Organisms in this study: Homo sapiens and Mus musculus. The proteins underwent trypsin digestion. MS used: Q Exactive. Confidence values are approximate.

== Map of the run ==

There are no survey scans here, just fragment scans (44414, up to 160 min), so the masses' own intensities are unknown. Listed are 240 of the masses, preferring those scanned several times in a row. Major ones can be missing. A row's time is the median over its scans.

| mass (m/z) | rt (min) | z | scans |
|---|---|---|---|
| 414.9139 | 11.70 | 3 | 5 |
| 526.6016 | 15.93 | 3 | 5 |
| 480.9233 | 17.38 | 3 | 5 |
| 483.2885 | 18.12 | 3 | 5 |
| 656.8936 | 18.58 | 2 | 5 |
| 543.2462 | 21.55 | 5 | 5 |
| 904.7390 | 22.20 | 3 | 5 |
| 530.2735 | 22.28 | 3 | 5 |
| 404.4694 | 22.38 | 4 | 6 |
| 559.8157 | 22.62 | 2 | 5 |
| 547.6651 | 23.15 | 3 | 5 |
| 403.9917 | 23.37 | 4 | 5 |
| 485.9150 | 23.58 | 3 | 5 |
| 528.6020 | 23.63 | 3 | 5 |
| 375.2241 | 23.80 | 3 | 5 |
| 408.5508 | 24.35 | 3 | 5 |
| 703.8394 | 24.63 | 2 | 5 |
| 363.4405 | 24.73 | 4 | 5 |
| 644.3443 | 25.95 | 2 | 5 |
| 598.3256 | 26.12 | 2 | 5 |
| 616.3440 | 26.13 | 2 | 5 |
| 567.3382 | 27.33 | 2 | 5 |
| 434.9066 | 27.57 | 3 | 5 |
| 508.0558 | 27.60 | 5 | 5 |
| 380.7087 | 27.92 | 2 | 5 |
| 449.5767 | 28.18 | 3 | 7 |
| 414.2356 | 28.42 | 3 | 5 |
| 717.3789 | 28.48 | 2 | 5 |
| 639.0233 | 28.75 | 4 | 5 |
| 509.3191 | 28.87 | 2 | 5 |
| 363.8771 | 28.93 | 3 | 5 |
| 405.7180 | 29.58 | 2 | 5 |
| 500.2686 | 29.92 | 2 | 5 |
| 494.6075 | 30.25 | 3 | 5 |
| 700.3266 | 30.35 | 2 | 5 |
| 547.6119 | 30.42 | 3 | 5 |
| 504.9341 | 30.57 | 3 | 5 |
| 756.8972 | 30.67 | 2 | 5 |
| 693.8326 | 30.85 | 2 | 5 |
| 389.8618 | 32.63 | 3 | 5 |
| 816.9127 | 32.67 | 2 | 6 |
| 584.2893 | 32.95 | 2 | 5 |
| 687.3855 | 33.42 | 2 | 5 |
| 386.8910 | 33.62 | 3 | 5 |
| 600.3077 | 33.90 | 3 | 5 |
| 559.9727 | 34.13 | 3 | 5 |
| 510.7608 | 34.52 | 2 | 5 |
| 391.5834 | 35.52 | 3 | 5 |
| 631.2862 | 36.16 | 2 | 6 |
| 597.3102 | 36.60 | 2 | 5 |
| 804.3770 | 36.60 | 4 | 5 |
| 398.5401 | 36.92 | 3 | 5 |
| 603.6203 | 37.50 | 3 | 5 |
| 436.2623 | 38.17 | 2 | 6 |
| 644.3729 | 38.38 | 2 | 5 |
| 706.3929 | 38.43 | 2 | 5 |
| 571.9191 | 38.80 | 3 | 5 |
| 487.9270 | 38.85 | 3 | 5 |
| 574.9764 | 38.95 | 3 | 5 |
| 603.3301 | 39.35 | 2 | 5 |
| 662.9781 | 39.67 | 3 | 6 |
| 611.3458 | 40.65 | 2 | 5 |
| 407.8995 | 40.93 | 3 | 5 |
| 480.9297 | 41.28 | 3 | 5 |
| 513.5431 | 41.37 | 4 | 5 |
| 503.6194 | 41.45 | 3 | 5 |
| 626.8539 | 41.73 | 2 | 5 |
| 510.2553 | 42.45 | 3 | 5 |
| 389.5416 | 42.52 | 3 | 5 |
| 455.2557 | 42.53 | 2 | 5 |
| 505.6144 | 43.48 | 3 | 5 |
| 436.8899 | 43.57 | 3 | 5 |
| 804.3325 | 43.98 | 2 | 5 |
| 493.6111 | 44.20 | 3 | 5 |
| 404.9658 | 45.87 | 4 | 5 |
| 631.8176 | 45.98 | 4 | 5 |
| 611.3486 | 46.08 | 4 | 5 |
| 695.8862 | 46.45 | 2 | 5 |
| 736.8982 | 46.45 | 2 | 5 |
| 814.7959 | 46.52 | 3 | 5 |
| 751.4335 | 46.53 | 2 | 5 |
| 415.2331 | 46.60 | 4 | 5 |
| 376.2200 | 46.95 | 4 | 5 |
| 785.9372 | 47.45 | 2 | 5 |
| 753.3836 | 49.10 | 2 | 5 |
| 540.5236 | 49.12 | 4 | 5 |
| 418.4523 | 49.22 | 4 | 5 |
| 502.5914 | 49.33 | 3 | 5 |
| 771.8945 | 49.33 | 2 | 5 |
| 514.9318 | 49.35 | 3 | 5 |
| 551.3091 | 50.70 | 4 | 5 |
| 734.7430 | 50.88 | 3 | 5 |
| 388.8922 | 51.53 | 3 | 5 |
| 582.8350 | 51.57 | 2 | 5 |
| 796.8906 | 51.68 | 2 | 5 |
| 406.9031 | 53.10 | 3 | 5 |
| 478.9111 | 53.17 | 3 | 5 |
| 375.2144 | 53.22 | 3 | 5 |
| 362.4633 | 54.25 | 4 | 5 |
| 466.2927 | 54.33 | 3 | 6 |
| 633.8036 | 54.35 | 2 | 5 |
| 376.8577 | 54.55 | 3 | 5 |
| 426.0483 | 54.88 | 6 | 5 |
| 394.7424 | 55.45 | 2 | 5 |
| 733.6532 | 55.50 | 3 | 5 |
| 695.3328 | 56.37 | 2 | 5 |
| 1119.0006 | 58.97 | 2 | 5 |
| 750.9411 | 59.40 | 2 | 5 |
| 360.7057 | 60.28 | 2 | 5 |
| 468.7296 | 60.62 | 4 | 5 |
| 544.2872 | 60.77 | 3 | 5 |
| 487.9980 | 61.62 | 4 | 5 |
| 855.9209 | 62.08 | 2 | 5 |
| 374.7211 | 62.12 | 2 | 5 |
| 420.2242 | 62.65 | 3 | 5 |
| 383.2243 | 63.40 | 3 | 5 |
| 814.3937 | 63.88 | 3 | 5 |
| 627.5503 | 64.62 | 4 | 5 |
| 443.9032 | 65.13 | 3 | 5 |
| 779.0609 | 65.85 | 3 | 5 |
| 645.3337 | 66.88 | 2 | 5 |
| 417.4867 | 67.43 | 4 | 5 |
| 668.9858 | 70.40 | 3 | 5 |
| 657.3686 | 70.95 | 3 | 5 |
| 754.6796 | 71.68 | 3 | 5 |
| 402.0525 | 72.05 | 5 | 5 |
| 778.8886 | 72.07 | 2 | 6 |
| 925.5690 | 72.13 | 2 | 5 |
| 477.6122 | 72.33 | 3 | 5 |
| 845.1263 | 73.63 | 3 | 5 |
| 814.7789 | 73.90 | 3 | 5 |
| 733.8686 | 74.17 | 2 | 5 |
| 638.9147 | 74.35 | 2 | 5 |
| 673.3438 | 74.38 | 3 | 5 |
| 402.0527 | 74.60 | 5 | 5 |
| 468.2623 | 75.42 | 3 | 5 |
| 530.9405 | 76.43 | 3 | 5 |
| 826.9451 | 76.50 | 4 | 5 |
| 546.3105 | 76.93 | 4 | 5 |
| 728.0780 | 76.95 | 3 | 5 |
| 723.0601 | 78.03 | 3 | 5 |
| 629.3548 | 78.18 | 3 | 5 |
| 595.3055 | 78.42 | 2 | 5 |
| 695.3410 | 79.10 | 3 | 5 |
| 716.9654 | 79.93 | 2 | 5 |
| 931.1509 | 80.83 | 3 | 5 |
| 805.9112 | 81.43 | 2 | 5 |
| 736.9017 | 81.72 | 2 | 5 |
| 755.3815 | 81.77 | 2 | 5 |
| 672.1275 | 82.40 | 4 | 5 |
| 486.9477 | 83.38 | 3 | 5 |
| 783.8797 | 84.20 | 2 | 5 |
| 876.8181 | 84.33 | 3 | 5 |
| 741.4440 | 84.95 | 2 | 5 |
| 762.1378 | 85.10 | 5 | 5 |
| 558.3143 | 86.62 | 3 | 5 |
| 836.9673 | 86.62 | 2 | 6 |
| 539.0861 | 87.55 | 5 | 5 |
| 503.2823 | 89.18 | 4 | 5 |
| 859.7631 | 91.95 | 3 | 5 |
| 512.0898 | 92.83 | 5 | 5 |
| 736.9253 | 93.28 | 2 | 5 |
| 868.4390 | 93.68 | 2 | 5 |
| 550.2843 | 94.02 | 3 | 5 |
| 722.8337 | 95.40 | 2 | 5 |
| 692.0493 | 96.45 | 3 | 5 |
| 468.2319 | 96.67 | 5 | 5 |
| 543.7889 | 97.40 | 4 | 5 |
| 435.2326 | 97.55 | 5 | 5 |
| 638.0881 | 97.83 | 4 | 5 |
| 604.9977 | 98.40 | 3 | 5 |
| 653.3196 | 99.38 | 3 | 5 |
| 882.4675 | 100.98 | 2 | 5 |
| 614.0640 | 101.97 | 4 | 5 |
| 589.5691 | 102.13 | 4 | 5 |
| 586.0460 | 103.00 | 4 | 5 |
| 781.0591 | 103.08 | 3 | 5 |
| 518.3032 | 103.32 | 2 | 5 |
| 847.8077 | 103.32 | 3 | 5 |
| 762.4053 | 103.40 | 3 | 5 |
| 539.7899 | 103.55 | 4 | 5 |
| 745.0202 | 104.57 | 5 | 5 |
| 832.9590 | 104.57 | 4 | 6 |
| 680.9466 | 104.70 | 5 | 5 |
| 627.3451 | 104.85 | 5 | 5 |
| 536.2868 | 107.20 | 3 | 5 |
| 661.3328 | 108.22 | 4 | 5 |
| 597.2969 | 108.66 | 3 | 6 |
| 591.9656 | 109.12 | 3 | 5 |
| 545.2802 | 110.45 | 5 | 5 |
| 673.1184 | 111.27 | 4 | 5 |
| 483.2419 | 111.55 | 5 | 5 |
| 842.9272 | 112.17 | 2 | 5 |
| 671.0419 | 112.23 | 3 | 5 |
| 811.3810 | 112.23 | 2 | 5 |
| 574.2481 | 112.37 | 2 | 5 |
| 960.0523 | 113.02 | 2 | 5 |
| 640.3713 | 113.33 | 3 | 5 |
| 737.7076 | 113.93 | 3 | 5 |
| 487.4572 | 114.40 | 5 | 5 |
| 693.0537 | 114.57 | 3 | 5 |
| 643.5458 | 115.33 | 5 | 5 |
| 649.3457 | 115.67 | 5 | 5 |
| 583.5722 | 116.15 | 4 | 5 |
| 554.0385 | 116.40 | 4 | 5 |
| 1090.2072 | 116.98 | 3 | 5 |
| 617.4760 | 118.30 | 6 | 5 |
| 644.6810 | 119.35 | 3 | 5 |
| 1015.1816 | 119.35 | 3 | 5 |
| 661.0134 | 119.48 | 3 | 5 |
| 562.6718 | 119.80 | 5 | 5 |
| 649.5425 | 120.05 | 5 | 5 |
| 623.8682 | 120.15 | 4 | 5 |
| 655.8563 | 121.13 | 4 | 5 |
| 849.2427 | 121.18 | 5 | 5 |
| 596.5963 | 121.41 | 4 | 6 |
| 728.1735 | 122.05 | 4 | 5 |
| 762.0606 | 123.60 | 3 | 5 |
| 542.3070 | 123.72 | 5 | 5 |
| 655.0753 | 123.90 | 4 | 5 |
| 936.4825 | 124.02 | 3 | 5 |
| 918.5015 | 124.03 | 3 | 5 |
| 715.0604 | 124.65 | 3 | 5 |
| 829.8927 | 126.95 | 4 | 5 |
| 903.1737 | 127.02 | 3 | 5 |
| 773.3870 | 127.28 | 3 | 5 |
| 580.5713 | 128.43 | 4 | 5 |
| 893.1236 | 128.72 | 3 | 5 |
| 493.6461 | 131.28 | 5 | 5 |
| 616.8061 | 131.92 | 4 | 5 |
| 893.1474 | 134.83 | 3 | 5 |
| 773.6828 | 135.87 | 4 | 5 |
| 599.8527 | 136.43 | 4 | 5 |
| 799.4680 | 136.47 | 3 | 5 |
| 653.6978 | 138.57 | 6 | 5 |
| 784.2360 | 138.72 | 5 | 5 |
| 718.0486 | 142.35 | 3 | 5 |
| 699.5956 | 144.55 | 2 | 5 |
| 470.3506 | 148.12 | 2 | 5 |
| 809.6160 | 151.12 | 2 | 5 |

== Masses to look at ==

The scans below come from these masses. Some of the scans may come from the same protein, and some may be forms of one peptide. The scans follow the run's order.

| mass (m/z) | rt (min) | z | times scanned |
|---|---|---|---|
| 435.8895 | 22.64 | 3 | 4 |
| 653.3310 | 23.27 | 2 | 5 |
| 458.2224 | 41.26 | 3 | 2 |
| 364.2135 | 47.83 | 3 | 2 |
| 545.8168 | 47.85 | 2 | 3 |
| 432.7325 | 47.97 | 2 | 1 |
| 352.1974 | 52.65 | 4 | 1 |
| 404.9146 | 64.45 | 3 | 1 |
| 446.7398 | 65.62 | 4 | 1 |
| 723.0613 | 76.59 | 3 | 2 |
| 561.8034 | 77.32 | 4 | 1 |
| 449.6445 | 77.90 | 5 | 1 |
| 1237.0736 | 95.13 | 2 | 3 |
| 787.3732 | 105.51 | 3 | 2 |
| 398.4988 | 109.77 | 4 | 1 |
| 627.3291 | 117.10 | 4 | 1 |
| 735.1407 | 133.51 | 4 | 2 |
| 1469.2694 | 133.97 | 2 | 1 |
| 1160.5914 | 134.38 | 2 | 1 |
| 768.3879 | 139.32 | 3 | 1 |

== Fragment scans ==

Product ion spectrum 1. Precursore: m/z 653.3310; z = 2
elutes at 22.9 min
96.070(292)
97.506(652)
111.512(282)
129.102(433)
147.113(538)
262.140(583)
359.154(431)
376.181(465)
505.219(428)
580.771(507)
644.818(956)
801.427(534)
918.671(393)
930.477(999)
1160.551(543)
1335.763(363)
Annotation: 129.10 y1-H2O, 147.11 y1, 262.14 y2, 359.15 y3-NH3, 376.18 y3, 505.22 y4, 644.82 precursor-NH3++, 801.43 b7, 930.48 b8
Rank 1: RKNPAAYENDK, probability 0.90
Protein: Cytochrome b-c1 complex subunit 8 (UQCRQ, O14949)

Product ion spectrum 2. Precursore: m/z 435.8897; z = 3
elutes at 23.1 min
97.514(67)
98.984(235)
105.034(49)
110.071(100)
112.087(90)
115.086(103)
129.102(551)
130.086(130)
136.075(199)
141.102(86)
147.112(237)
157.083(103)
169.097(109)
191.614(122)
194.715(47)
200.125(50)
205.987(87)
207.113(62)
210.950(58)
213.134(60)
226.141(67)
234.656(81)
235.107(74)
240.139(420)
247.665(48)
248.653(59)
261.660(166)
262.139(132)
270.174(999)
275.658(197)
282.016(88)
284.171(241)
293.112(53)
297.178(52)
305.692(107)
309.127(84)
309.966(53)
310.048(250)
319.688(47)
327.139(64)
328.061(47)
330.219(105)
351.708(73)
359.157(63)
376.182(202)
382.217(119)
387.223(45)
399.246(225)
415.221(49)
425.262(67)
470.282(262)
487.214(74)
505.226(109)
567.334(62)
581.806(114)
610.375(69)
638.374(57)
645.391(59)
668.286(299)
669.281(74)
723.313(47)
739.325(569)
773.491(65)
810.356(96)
The same neutral mass as scan 1, in a different charge state and at about the same time. Shared peaks include that scan's y1, y2, y3 and y4.
Annotation: 112.09 Imm-R-NH3, 129.10 y1-H2O, 130.09 y1-NH3, 136.08 Imm-Y, 141.10 internal-PA-CO, 147.11 y1, 169.10 internal-PA, 191.61 b3-NH3++, 200.13 b3++, 207.11 internal-AY-CO, 235.11 internal-AY, 240.14 b4-NH3++, 248.65 b4++, 262.14 y2, 275.66 b5-NH3++, 284.17 b5++, 293.11 internal-YE, 319.69 b6++, 359.16 y3-NH3, 376.18 y3, 382.22 b3-NH3, 399.25 b3, 487.21 y4-H2O, 505.23 y4, 567.33 b5, 610.38 a6, 638.37 b6, 668.29 y5, 739.33 y6, 810.36 y7
Rank 1: RKNPAAYENDK, probability 0.99
Protein: Cytochrome b-c1 complex subunit 8 (UQCRQ, O14949)

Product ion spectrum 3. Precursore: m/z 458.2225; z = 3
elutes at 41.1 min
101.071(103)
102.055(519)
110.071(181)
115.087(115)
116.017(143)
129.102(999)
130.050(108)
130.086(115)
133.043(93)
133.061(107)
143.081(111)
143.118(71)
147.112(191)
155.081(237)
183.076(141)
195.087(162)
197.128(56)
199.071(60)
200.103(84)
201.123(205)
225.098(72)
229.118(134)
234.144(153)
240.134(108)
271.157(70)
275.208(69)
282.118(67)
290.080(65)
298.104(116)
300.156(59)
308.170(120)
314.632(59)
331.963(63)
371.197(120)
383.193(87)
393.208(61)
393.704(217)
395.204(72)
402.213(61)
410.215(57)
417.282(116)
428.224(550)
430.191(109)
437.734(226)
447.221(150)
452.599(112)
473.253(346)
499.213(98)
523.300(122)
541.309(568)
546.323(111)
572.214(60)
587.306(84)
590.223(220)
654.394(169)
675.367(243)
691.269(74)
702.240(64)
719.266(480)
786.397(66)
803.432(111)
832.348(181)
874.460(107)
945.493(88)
Annotation: 102.06 Imm-E, 110.07 Imm-H, 129.10 y1-H2O, 130.09 y1-NH3, 133.04 Imm-C(cam), 147.11 y1, 234.14 y2, 271.16 y5++, 282.12 internal-GHS, 308.17 internal-LGH, 395.20 internal-LGHS, 410.22 y4-H2O, 428.22 y4, 430.19 b4, 523.30 y5-H2O, 541.31 y5, 572.21 b5-H2O, 590.22 b5, 654.39 y6, 691.27 a6, 702.24 b6-NH3, 719.27 b6, 832.35 b7
Rank 1: KGDEC(+57.02)ELLGHSK, probability 0.99
Protein: Elongation factor Tu, mitochondrial (TUFM, P49411)
Probable second peptide in the scan: EADLAAQEEAAKK, 3+, precursor 458.57. Ions: 275.21 y2, 417.28 y4, 546.32 y5, 675.37 y6, 874.46 y8, 945.49 y9

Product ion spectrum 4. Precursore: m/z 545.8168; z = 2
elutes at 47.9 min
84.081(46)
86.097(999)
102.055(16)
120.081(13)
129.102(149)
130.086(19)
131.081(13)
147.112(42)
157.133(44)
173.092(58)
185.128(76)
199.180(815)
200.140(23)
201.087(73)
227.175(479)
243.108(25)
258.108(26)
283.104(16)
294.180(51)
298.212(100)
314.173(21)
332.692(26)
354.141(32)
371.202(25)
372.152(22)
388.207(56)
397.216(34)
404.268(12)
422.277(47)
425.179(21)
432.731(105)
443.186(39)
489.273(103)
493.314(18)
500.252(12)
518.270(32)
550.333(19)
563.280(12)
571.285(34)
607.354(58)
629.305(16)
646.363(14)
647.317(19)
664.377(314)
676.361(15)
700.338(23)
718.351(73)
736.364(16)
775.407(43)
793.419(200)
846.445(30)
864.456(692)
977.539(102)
Annotation: 84.08 Imm-K-NH3, 86.10 Imm-L/I, 102.06 Imm-E, 120.08 Imm-F, 129.10 y1-H2O, 130.09 y1-NH3, 147.11 y1, 157.13 internal-LA-CO, 173.09 internal-AE-CO, 185.13 internal-LA, 199.18 a2, 200.14 internal-AK, 201.09 internal-AE, 227.18 b2, 243.11 internal-GGGA, 258.11 internal-AEG, 294.18 y2, 298.21 b3, 314.17 internal-LAE, 332.69 y7++, 388.21 y8-H2O++, 397.22 y8++, 422.28 y3, 432.73 y9++, 489.27 y10++, 493.31 y4, 550.33 y5, 607.35 y6, 664.38 y7, 775.41 y8-H2O, 793.42 y8, 846.45 y9-H2O, 864.46 y9, 977.54 y10
Rank 1: ILAEGGGAKFK, probability 0.99
Protein: Elongation factor Tu, mitochondrial (TUFM, P49411)

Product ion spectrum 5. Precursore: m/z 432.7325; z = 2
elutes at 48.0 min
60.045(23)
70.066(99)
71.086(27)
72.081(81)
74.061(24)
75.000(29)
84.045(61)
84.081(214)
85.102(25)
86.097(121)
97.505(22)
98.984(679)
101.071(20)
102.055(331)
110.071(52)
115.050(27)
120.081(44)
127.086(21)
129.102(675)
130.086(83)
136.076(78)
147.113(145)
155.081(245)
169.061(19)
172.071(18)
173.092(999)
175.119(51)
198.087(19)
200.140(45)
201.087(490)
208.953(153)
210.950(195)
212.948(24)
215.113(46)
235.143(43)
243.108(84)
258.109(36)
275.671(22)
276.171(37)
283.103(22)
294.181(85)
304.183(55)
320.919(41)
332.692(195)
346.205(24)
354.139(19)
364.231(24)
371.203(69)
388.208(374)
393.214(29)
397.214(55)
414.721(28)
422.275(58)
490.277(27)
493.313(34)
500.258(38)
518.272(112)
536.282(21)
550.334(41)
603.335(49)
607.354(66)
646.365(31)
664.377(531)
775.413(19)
Compared with scan 4, the neutral mass is about 226.17 Da lighter. Recurring here: scan 4's y2, y3, y4, y5, y6, y7, y7++ and y8++.
Annotation: 84.05 Imm-E-H2O, 84.08 Imm-K-NH3, 102.06 Imm-E, 115.05 internal-GG, 120.08 Imm-F, 129.10 y1-H2O, 130.09 y1-NH3, 147.11 y1, 172.07 internal-GGG, 173.09 a2, 200.14 internal-AK, 201.09 b2, 243.11 internal-GGGA, 258.11 b3, 275.67 y5++, 276.17 y2-H2O, 294.18 y2, 304.18 y6++, 332.69 y7++, 354.14 b5-H2O, 388.21 y8-H2O++, 397.21 y8++, 422.28 y3, 493.31 y4, 550.33 y5, 607.35 y6, 664.38 y7, 775.41 y8-H2O
Rank 1: AEGGGAKFK, probability 0.99
Protein: Elongation factor Tu, mitochondrial (TUFM, P49411)

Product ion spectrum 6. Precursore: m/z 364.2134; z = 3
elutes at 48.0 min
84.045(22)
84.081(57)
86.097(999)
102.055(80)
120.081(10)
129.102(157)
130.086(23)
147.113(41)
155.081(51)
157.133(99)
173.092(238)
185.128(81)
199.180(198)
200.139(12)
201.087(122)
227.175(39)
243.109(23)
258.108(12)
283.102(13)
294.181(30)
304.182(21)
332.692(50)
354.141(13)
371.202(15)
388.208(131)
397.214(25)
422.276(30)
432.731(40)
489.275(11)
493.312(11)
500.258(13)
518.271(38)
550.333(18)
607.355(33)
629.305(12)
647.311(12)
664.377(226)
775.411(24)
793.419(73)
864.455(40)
The same neutral mass as scan 4, in a different charge state and at about the same time. Recurring here: that scan's y6, y7, y7++, y8, y8++, y9, y9++ and y10++.
Annotation: 84.05 Imm-E-H2O, 84.08 Imm-K-NH3, 86.10 Imm-L/I, 102.06 Imm-E, 120.08 Imm-F, 129.10 y1-H2O, 130.09 y1-NH3, 147.11 y1, 157.13 internal-LA-CO, 173.09 internal-AE-CO, 185.13 internal-LA, 199.18 a2, 200.14 internal-AK, 201.09 internal-AE, 227.18 b2, 243.11 internal-GGGA, 258.11 internal-AEG, 294.18 y2, 304.18 y6++, 332.69 y7++, 388.21 y8-H2O++, 397.21 y8++, 422.28 y3, 432.73 y9++, 489.28 y10++, 493.31 y4, 550.33 y5, 607.36 y6, 664.38 y7, 775.41 y8-H2O, 793.42 y8, 864.46 y9
Rank 1: ILAEGGGAKFK, probability 0.99
Protein: Elongation factor Tu, mitochondrial (TUFM, P49411)

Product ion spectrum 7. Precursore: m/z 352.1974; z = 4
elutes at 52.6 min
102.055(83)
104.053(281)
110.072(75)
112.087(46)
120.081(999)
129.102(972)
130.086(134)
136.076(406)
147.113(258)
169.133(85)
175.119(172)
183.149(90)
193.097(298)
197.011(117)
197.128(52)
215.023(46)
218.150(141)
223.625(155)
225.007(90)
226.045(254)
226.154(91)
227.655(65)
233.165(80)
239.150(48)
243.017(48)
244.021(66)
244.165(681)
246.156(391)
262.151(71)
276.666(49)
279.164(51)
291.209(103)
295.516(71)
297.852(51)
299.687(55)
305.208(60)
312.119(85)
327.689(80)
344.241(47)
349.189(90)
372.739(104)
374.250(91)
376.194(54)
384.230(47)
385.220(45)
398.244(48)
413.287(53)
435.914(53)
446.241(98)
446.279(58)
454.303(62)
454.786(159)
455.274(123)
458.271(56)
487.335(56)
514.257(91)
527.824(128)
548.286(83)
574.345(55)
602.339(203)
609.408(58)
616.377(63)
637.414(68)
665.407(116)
Annotation: 104.05 Imm-M, 129.10 y1-H2O, 130.09 y1-NH3, 136.08 Imm-Y, 147.11 y1, 218.15 y2, 223.63 y4++, 349.19 y3, 413.29 internal-VKKG, 446.24 y4, 527.82 y10++, 602.34 y6, 609.41 internal-PVKKGV
Rank 1: MGYPVKKGVPMAK, probability 0.99
Protein: Small ribosomal subunit protein mS35 (MRPS35, P82673)
Probable second peptide in the scan: VREEFKELKAR, 4+, precursor 351.95. Ions: 175.12 y1, 246.16 y2, 374.25 y3, 385.22 b3, 487.34 y4, 514.26 b4, 616.38 y5

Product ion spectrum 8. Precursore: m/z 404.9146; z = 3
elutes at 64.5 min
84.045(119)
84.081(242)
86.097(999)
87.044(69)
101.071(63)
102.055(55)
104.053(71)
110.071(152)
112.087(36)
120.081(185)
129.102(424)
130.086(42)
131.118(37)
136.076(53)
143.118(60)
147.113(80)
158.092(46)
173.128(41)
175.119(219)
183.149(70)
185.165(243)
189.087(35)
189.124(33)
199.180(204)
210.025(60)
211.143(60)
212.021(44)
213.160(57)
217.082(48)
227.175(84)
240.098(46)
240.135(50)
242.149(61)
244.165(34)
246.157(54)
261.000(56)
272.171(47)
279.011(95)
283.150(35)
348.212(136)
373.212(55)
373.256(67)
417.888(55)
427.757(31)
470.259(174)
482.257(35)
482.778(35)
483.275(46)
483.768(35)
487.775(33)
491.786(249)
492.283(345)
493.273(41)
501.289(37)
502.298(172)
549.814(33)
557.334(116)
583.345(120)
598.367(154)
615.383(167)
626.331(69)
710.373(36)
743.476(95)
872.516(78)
Annotation: 84.05 Imm-E-H2O, 84.08 Imm-K-NH3, 86.10 Imm-L/I, 101.07 Imm-Q, 102.06 Imm-E, 112.09 Imm-R-NH3, 158.09 y1-NH3, 175.12 y1, 185.17 a2, 213.16 b2, 242.15 internal-LQ, 373.26 y3, 427.76 y7-H2O++, 470.26 b4, 491.79 y8-H2O++, 492.28 y8-NH3++, 502.30 y4, 557.33 y9++, 615.38 y5, 743.48 y6, 872.52 y7
Rank 1: VLQEKIEVVR, probability 0.99
Protein: Sarcolemmal membrane-associated protein (SLMAP, Q14BN4)

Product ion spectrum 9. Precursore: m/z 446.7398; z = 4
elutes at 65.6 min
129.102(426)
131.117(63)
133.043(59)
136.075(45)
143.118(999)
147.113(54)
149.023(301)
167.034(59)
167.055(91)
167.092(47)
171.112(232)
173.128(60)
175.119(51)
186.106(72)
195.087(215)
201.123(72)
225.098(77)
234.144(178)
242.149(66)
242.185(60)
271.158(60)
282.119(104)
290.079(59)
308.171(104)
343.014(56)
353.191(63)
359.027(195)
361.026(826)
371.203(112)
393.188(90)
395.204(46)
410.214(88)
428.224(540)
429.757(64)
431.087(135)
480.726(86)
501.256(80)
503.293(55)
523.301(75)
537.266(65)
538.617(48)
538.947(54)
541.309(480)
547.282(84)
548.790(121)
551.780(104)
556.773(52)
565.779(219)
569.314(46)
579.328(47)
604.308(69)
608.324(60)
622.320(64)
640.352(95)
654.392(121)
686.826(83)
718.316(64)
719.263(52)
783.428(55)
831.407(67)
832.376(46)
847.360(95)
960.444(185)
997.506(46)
Compared with scan 3, this peptide measures about 411.28 Da heavier. Shared peaks include that scan's y1, y2, y4, y5, y5++ and y6.
Annotation: 129.10 y1-H2O, 133.04 Imm-C(cam), 143.12 a2, 147.11 y1, 167.09 internal-GH-CO, 171.11 b2, 186.11 y3++, 195.09 internal-GH, 225.10 internal-HS, 234.14 y2, 242.19 internal-LK, 271.16 y5++, 282.12 internal-GHS, 290.08 internal-EC(+57.02), 308.17 internal-LGH, 353.19 y3-H2O, 371.20 y3, 395.20 internal-LGHS, 410.21 y4-H2O, 428.22 y4, 501.26 b9++, 523.30 y5-H2O, 538.62 y14+++, 538.95 y14+++ iso1, 541.31 y5, 556.77 b10-H2O++, 565.78 b10++, 622.32 b11++, 654.39 y6, 686.83 y12++, 783.43 y7
Rank 1: GILKKGDEC(+57.02)ELLGHSK, probability 0.99
Protein: Elongation factor Tu, mitochondrial (TUFM, P49411)

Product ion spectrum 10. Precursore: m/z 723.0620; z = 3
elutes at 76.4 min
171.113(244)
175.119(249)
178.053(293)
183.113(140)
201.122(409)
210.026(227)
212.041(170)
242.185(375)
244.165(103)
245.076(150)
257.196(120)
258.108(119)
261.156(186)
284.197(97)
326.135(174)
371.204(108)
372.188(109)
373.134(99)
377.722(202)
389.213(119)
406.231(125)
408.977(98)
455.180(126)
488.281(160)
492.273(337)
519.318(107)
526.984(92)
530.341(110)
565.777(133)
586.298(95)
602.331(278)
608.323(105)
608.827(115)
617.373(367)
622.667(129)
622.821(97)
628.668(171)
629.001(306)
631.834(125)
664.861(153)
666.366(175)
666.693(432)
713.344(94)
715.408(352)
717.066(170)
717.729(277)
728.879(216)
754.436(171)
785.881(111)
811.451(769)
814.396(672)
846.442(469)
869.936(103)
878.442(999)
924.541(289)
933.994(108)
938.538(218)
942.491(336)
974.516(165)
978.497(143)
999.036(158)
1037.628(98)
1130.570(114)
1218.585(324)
Compared with scan 9, the neutral mass is about 383.23 Da heavier. Shared peaks include that scan's b2 and b10++. Moved by the same mass, divided by the ion's charge: that scan's y1 to 530.34 (y4 here), y2 to 617.37 (y5 here), y3 to 754.44 (y6 here), y3++ to 377.72 (y6++ here), y4 to 811.45 (y7 here).
Annotation: 171.11 b2, 175.12 y1, 242.19 internal-LK, 245.08 internal-DE, 257.20 internal-KK, 284.20 b3, 377.72 y6++, 406.23 y7++, 519.32 y9++, 530.34 y4, 565.78 b10++, 617.37 y5, 628.67 y16+++, 629.00 y16+++ iso1, 717.07 precursor-H2O+++, 754.44 y6, 785.88 y13++, 811.45 y7, 814.40 y14++, 869.94 y15-NH3++, 878.44 y15++, 924.54 y8, 933.99 y16-NH3++, 942.49 y16++, 999.04 y17++, 1037.63 y9, 1130.57 b10
Rank 1: GILKKGDEC(+57.02)ELLGHSKNIR, probability 0.99
Protein: Elongation factor Tu, mitochondrial (TUFM, P49411)
Probable second peptide in the scan: EVDEQMLNVQNK, 2+, precursor 723.85. Ions: 261.16 y2, 389.21 y3, 488.28 y4, 602.33 y5, 715.41 y6, 974.52 y8, 1218.59 y10

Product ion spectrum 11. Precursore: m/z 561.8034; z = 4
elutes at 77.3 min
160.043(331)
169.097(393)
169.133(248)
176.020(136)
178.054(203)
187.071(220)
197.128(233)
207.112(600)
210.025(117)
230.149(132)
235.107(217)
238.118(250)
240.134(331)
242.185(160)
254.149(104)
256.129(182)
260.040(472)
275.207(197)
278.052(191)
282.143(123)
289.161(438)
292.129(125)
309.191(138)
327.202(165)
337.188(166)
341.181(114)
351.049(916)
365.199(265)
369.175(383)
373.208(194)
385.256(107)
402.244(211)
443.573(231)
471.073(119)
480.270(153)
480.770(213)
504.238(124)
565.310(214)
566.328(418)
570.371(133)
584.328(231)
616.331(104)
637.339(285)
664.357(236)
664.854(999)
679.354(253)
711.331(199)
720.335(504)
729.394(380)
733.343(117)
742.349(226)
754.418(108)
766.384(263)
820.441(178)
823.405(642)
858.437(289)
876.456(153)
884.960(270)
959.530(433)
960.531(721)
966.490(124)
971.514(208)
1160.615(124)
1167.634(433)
Annotation: 242.19 b2, 275.21 y2, 309.19 internal-TKP-H2O, 327.20 internal-TKP, 365.20 y5++, 385.26 y3-H2O, 566.33 y4, 584.33 y9++, 637.34 b11++, 729.39 y5, 754.42 y12-NH3++, 820.44 y13++, 858.44 y6, 876.46 y14-NH3++, 884.96 y14++, 966.49 y15++, 971.51 y7, 1167.63 y9
Rank 1: LKAYEDQTKPVLEYYQKK, probability 0.99
Protein: GTP:AMP phosphotransferase AK3, mitochondrial (AK3, Q9UIJ7)

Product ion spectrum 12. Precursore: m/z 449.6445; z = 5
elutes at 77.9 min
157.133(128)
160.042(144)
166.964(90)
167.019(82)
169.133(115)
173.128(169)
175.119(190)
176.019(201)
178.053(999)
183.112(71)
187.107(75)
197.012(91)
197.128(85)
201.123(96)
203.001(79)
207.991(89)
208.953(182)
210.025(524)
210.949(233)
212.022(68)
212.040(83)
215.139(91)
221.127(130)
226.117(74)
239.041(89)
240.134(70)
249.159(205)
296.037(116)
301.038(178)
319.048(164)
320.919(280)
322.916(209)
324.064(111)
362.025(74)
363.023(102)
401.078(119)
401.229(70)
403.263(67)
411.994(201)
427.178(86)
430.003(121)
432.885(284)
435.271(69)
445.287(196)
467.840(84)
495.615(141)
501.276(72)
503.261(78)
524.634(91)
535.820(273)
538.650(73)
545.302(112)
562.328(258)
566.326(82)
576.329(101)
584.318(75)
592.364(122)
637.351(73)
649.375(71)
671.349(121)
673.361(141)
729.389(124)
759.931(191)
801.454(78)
Same neutral mass as scan 11, at another charge. Recurring here: scan 11's b11++, y4, y5 and y9++.
Annotation: 403.26 y3, 566.33 y4, 584.32 y9++, 637.35 b11++, 729.39 y5
Rank 1: LKAYEDQTKPVLEYYQKK, probability 0.90
Protein: GTP:AMP phosphotransferase AK3, mitochondrial (AK3, Q9UIJ7)

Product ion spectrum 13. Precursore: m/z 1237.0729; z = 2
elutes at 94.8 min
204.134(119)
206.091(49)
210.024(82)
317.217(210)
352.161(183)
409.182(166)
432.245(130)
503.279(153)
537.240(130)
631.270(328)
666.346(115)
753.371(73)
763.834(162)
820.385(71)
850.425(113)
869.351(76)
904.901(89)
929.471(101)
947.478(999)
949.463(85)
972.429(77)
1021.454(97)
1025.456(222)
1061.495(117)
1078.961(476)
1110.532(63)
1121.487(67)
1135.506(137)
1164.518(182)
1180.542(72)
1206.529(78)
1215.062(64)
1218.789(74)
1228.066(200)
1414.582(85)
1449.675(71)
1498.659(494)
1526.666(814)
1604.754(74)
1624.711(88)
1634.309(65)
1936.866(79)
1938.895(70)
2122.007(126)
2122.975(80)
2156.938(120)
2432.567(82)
Annotation: 204.13 y2, 317.22 y3, 352.16 b3, 409.18 b4, 432.25 y4, 503.28 y5, 537.24 b5, 631.27 internal-PPSYAD, 666.35 y6, 753.37 y7, 763.83 b13++, 850.43 y8, 869.35 b8, 929.47 y9-H2O, 947.48 y9, 1021.45 b18++, 1025.46 b9, 1061.50 y19++, 1078.96 b19++, 1135.51 b20++, 1180.54 y21++, 1228.07 precursor-H2O++, 1498.66 a13, 1526.67 b13, 2122.01 y19, 2156.94 b19
Rank 1: (+42.01)-ATHGQTC(+57.02)ARPMC(+57.02)IPPSYADLGK, probability 0.99
Protein: Non-selective voltage-gated ion channel VDAC2 (VDAC2, P45880)

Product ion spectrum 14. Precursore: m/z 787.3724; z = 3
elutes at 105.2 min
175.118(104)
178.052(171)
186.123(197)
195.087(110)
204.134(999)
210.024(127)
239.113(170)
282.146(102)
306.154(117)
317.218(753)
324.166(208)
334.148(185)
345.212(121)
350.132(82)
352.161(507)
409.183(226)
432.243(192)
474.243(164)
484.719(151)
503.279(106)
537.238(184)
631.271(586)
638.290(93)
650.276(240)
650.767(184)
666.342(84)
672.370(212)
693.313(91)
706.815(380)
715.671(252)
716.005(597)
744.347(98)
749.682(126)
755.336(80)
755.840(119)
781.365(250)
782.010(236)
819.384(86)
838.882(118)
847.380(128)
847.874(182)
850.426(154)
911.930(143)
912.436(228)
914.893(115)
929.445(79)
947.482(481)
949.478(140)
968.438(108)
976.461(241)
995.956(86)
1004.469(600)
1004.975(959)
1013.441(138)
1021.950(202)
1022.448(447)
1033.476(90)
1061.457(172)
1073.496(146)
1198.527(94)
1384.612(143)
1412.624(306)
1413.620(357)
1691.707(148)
Against scan 13, this peptide measures about 113.04 Da lighter. Shared peaks include that scan's y2, y3, y4, y5, y6, y8 and y9. Moved by the same mass, divided by the ion's charge: that scan's b13 to 1413.62 (b12 here), b19++ to 1022.45 (b18++ here).
Annotation: 186.12 y2-H2O, 204.13 y2, 239.11 b2, 282.15 internal-PPS, 317.22 y3, 350.13 internal-YAD, 432.24 y4, 474.24 y9++, 503.28 y5, 631.27 internal-PPSYAD, 650.77 b11++, 666.34 y6, 755.84 b13++, 781.37 precursor-H2O+++, 838.88 b15-H2O++, 847.87 b15++, 850.43 y8, 947.48 y9, 1013.44 b18-H2O++, 1022.45 b18++, 1413.62 b12
Rank 1: THGQTC(+57.02)ARPMC(+57.02)IPPSYADLGK, probability 0.90
Protein: Non-selective voltage-gated ion channel VDAC2 (VDAC2, P45880)

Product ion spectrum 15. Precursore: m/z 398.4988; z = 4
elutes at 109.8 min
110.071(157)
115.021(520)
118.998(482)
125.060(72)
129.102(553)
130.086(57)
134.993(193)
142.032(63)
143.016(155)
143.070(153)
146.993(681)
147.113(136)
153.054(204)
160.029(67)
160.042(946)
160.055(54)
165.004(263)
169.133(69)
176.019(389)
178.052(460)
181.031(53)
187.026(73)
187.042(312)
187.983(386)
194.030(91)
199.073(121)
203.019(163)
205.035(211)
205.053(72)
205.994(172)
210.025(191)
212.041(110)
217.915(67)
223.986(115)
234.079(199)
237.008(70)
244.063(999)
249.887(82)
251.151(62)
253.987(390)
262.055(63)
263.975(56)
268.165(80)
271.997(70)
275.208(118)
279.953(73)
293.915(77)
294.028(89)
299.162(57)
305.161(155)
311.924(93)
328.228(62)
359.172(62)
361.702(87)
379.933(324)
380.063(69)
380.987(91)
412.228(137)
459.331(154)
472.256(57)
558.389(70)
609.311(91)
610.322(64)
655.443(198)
Annotation: 110.07 Imm-H, 129.10 y1-H2O, 130.09 y1-NH3, 147.11 y1, 275.21 y2, 328.23 y6++, 361.70 b6++, 459.33 y4, 472.26 b4, 558.39 y5, 655.44 y6
Rank 1: IPNFLHLTPVAIKK, probability 0.90
Protein: Small ribosomal subunit protein mS35 (MRPS35, P82673)

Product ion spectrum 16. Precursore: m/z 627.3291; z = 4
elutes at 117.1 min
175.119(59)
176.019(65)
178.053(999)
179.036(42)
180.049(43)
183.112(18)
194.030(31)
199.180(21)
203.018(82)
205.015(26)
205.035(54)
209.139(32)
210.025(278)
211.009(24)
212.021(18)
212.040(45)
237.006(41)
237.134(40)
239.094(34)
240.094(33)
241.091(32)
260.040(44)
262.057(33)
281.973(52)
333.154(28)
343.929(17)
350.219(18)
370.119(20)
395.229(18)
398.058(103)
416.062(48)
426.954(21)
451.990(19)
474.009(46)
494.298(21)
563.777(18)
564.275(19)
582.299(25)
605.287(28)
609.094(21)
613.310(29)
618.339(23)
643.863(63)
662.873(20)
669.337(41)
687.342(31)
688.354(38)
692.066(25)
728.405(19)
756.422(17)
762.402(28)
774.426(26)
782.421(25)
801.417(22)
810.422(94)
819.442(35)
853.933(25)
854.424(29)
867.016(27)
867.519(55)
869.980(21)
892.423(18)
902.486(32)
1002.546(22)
Annotation: 209.14 a2, 237.13 b2, 350.22 b3, 395.23 y3, 494.30 y4, 582.30 b5-H2O, 669.34 b6-H2O, 687.34 b6, 688.35 y11++, 728.41 y6, 782.42 b7-H2O, 801.42 y13-H2O++, 810.42 y13++, 853.93 y14++
Rank 1: HVISYSLSPFEQRAYPHVFTK, probability 0.90
Protein: Cytochrome b-c1 complex subunit 8 (UQCRQ, O14949)

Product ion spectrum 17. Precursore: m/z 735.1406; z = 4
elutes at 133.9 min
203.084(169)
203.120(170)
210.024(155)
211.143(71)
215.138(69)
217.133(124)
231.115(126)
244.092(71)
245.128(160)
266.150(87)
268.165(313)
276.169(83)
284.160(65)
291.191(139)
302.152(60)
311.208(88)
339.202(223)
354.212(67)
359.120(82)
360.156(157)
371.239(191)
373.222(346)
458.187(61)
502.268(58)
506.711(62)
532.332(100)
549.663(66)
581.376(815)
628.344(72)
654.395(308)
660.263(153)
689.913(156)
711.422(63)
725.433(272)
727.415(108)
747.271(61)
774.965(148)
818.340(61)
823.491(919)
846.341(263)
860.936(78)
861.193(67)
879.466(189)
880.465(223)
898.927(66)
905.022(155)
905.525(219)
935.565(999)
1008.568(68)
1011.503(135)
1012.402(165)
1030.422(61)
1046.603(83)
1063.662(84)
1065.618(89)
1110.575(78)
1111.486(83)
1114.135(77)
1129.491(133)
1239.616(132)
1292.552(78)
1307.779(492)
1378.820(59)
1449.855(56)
Annotation: 203.08 b2, 211.14 internal-PL, 217.13 internal-PF-CO, 244.09 internal-DQ, 245.13 internal-PF, 266.15 internal-PSV-H2O, 268.17 internal-PVA, 276.17 internal-FK, 284.16 internal-PSV, 291.19 y5++, 302.15 b3, 339.20 internal-PVAA, 354.21 y3-NH3, 359.12 internal-DQD, 371.24 y3, 373.22 internal-PFK, 458.19 internal-VDQD, 532.33 y10++, 581.38 y5, 628.34 internal-PFKPSA, 654.40 y12++, 660.26 b6, 689.91 y13++, 725.43 y14++, 774.97 y15++, 823.49 y16++, 846.34 b7, 879.47 y24+++, 905.02 y17++, 905.53 y17++ iso1, 935.57 y9, 1030.42 b9, 1046.60 y20++, 1063.66 y10, 1111.49 b10-H2O, 1129.49 b10, 1292.55 b11, 1307.78 y12, 1378.82 y13, 1449.86 y14
Rank 1: MAVDQDWPSVYPVAAPFKPSAVPLPVR, probability 0.99
Protein: Small ribosomal subunit protein mS35 (MRPS35, P82673)

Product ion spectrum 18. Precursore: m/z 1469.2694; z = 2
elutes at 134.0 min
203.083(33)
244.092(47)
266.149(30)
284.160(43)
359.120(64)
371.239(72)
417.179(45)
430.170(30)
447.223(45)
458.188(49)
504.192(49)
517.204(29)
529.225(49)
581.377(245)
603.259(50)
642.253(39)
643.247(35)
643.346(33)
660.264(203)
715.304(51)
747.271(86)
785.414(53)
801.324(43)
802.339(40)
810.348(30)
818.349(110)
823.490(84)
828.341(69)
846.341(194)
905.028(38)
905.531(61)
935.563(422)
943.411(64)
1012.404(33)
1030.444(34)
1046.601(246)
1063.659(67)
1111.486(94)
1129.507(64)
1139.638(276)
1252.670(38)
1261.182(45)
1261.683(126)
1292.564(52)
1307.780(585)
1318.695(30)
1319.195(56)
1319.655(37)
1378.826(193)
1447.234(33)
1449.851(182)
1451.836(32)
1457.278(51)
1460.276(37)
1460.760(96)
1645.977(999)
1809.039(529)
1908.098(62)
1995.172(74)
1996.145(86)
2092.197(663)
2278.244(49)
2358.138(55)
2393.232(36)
Same neutral mass as scan 17, in a different charge state and at about the same time. Shared peaks include scan 17's y9, y10, y12, y13, y14, y16++, y17++ and y20++.
Annotation: 203.08 b2, 244.09 internal-DQ, 266.15 internal-PSV-H2O, 284.16 internal-PSV, 359.12 internal-DQD, 371.24 y3, 417.18 b4, 430.17 internal-QDW, 447.22 internal-PSVY, 458.19 internal-VDQD, 581.38 y5, 642.25 b6-H2O, 643.25 b6-NH3, 643.35 internal-PSVYPV, 660.26 b6, 818.35 a7, 823.49 y16++, 828.34 b7-H2O, 846.34 b7, 905.03 y17++, 905.53 y17++ iso1, 935.56 y9, 1012.40 b9-H2O, 1030.44 b9, 1046.60 y20++, 1063.66 y10, 1111.49 b10-H2O, 1129.51 b10, 1139.64 y21++, 1252.67 y23-NH3++, 1261.18 y23++, 1261.68 y23++ iso1, 1292.56 b11, 1307.78 y12, 1318.70 y24++, 1319.20 y24++ iso1, 1378.83 y13, 1449.85 y14, 1460.28 precursor-H2O++, 1460.76 precursor-NH3++, 1645.98 y16, 1809.04 y17, 1908.10 y18, 2092.20 y20, 2278.24 y21
Rank 1: MAVDQDWPSVYPVAAPFKPSAVPLPVR, probability 0.99
Protein: Small ribosomal subunit protein mS35 (MRPS35, P82673)

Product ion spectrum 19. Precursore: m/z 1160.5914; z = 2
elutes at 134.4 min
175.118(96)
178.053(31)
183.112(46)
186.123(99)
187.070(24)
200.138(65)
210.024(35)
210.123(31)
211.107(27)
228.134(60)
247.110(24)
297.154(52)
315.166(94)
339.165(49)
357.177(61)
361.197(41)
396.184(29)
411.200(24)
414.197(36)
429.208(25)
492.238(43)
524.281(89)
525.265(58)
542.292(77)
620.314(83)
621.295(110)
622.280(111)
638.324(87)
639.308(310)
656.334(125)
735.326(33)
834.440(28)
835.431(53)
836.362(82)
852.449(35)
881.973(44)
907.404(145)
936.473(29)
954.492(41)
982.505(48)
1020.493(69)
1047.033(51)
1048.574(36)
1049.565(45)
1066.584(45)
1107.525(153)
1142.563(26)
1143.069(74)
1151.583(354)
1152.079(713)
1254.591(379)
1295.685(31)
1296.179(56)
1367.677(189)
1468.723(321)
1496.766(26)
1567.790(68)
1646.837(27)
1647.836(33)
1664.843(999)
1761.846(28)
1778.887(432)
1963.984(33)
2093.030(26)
Annotation: 175.12 y1, 186.12 internal-GK, 187.07 internal-EG, 200.14 a2, 210.12 b2-H2O, 211.11 b2-NH3, 228.13 b2, 297.15 internal-EGK-H2O, 315.17 internal-EGK, 339.17 b3-H2O, 357.18 b3, 361.20 y2, 396.18 b4-H2O, 414.20 b4, 429.21 internal-EGKN, 492.24 y3, 524.28 b5-H2O, 525.27 b5-NH3, 542.29 b5, 638.32 b6-H2O, 639.31 b6-NH3, 656.33 b6, 735.33 y5, 834.44 b8-H2O, 835.43 b8-NH3, 836.36 y6, 852.45 b8, 907.40 y7, 936.47 b9-NH3, 982.51 y17++, 1020.49 y8, 1047.03 y18++, 1048.57 b10-H2O, 1049.57 b10-NH3, 1066.58 b10, 1107.53 y9, 1151.58 precursor-H2O++, 1152.08 precursor-NH3++, 1254.59 y10, 1367.68 y11, 1468.72 y12, 1567.79 y13, 1646.84 y14-H2O, 1647.84 y14-H2O iso1, 1664.84 y14, 1761.85 y15-NH3, 1778.89 y15, 1963.98 y17, 2093.03 y18
Rank 1: QVEGKNPVTIFSLATNEMWR, probability 0.99
Protein: Single-stranded DNA-binding protein, mitochondrial (SSBP1, Q04837)

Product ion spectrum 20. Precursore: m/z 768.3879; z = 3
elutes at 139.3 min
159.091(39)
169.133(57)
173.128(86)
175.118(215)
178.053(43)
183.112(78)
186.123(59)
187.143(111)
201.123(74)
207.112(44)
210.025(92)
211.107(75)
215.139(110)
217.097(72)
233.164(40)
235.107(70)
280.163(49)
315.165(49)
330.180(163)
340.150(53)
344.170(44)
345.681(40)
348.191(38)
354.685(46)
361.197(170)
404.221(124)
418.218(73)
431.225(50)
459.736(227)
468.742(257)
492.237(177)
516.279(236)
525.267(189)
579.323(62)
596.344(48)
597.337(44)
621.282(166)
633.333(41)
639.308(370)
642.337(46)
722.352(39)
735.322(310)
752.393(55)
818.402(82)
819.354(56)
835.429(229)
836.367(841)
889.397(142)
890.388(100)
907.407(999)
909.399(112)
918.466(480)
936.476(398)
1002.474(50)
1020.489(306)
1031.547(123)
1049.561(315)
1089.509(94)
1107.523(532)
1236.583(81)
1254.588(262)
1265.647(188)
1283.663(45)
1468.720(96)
Against scan 19, this peptide measures about 17.03 Da lighter. Recurring here: scan 19's y3, y5, y6, y7, y8, y9, y10 and y12. Moved by the same mass: scan 19's b2 to 211.11, b3 to 340.15, b5 to 525.27, b6 to 639.31, b8 to 835.43.
Annotation: 159.09 Imm-W, 173.13 internal-VT-CO, 175.12 y1, 183.11 a2, 186.12 internal-GK, 187.14 internal-TI-CO, 201.12 internal-VT, 207.11 internal-FS-CO, 211.11 b2, 215.14 internal-TI, 217.10 internal-FS-H2O, 235.11 internal-FS, 315.17 internal-EGK, 330.18 internal-IFS-H2O, 340.15 b3, 344.17 y2-NH3, 348.19 internal-IFS, 361.20 y2, 418.22 b8++, 459.74 b9-H2O++, 468.74 b9++, 492.24 y3, 516.28 b10-H2O++, 525.27 b5, 621.28 y4, 633.33 b12-H2O++, 639.31 b6, 642.34 b12++, 735.32 y5, 818.40 b8-NH3, 835.43 b8, 836.37 y6, 889.40 y7-H2O, 890.39 y7-NH3, 907.41 y7, 918.47 b9-H2O, 936.48 b9, 1002.47 y8-H2O, 1020.49 y8, 1031.55 b10-H2O, 1049.56 b10, 1089.51 y9-H2O, 1107.52 y9, 1236.58 y10-H2O, 1254.59 y10, 1265.65 b12-H2O, 1283.66 b12, 1468.72 y12
Rank 1: (-17.03)-QVEGKNPVTIFSLATNEMWR, probability 0.99
Protein: Single-stranded DNA-binding protein, mitochondrial (SSBP1, Q04837)

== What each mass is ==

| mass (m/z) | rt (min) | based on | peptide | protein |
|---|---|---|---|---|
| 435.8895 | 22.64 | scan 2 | RKNPAAYENDK | UQCRQ |
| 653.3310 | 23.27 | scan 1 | RKNPAAYENDK | UQCRQ |
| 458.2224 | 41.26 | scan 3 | KGDEC(+57.02)ELLGHSK | TUFM |
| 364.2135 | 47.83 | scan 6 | ILAEGGGAKFK | TUFM |
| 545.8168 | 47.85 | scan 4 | ILAEGGGAKFK | TUFM |
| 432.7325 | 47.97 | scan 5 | AEGGGAKFK | TUFM |
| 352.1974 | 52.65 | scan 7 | MGYPVKKGVPMAK | MRPS35 |
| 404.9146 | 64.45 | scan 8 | VLQEKIEVVR | SLMAP |
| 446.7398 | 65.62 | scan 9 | GILKKGDEC(+57.02)ELLGHSK | TUFM |
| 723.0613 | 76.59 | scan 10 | GILKKGDEC(+57.02)ELLGHSKNIR | TUFM |
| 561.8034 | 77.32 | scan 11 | LKAYEDQTKPVLEYYQKK | AK3 |
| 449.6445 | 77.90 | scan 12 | LKAYEDQTKPVLEYYQKK | AK3 |
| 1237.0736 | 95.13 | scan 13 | (+42.01)-ATHGQTC(+57.02)ARPMC(+57.02)IPPSYADLGK | VDAC2 |
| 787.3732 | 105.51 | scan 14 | THGQTC(+57.02)ARPMC(+57.02)IPPSYADLGK | VDAC2 |
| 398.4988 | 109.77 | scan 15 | IPNFLHLTPVAIKK | MRPS35 |
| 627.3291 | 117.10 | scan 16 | HVISYSLSPFEQRAYPHVFTK | UQCRQ |
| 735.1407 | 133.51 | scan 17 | MAVDQDWPSVYPVAAPFKPSAVPLPVR | MRPS35 |
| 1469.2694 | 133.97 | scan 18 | MAVDQDWPSVYPVAAPFKPSAVPLPVR | MRPS35 |
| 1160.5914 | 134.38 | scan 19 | QVEGKNPVTIFSLATNEMWR | SSBP1 |
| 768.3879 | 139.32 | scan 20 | (-17.03)-QVEGKNPVTIFSLATNEMWR | SSBP1 |

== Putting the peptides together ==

- Scans 1, 2 and 16: 2 peptides of Cytochrome b-c1 complex subunit 8 (UQCRQ, O14949). These scans cover residues 13-33 and 72-82 of its 82 residues.
- Scans 3, 4, 5, 6, 9 and 10: 5 peptides of Elongation factor Tu, mitochondrial (TUFM, P49411). These scans cover residues 83-93 and 285-303 of its 455 residues.
- Scans 7, 15, 17 and 18: 3 peptides of Small ribosomal subunit protein mS35 (MRPS35, P82673). These scans cover residues 60-99 and 108-121 of its 323 residues.
- Scans 13 and 14: 2 peptides of Non-selective voltage-gated ion channel VDAC2 (VDAC2, P45880). These scans cover residues 2-23 of its 294 residues.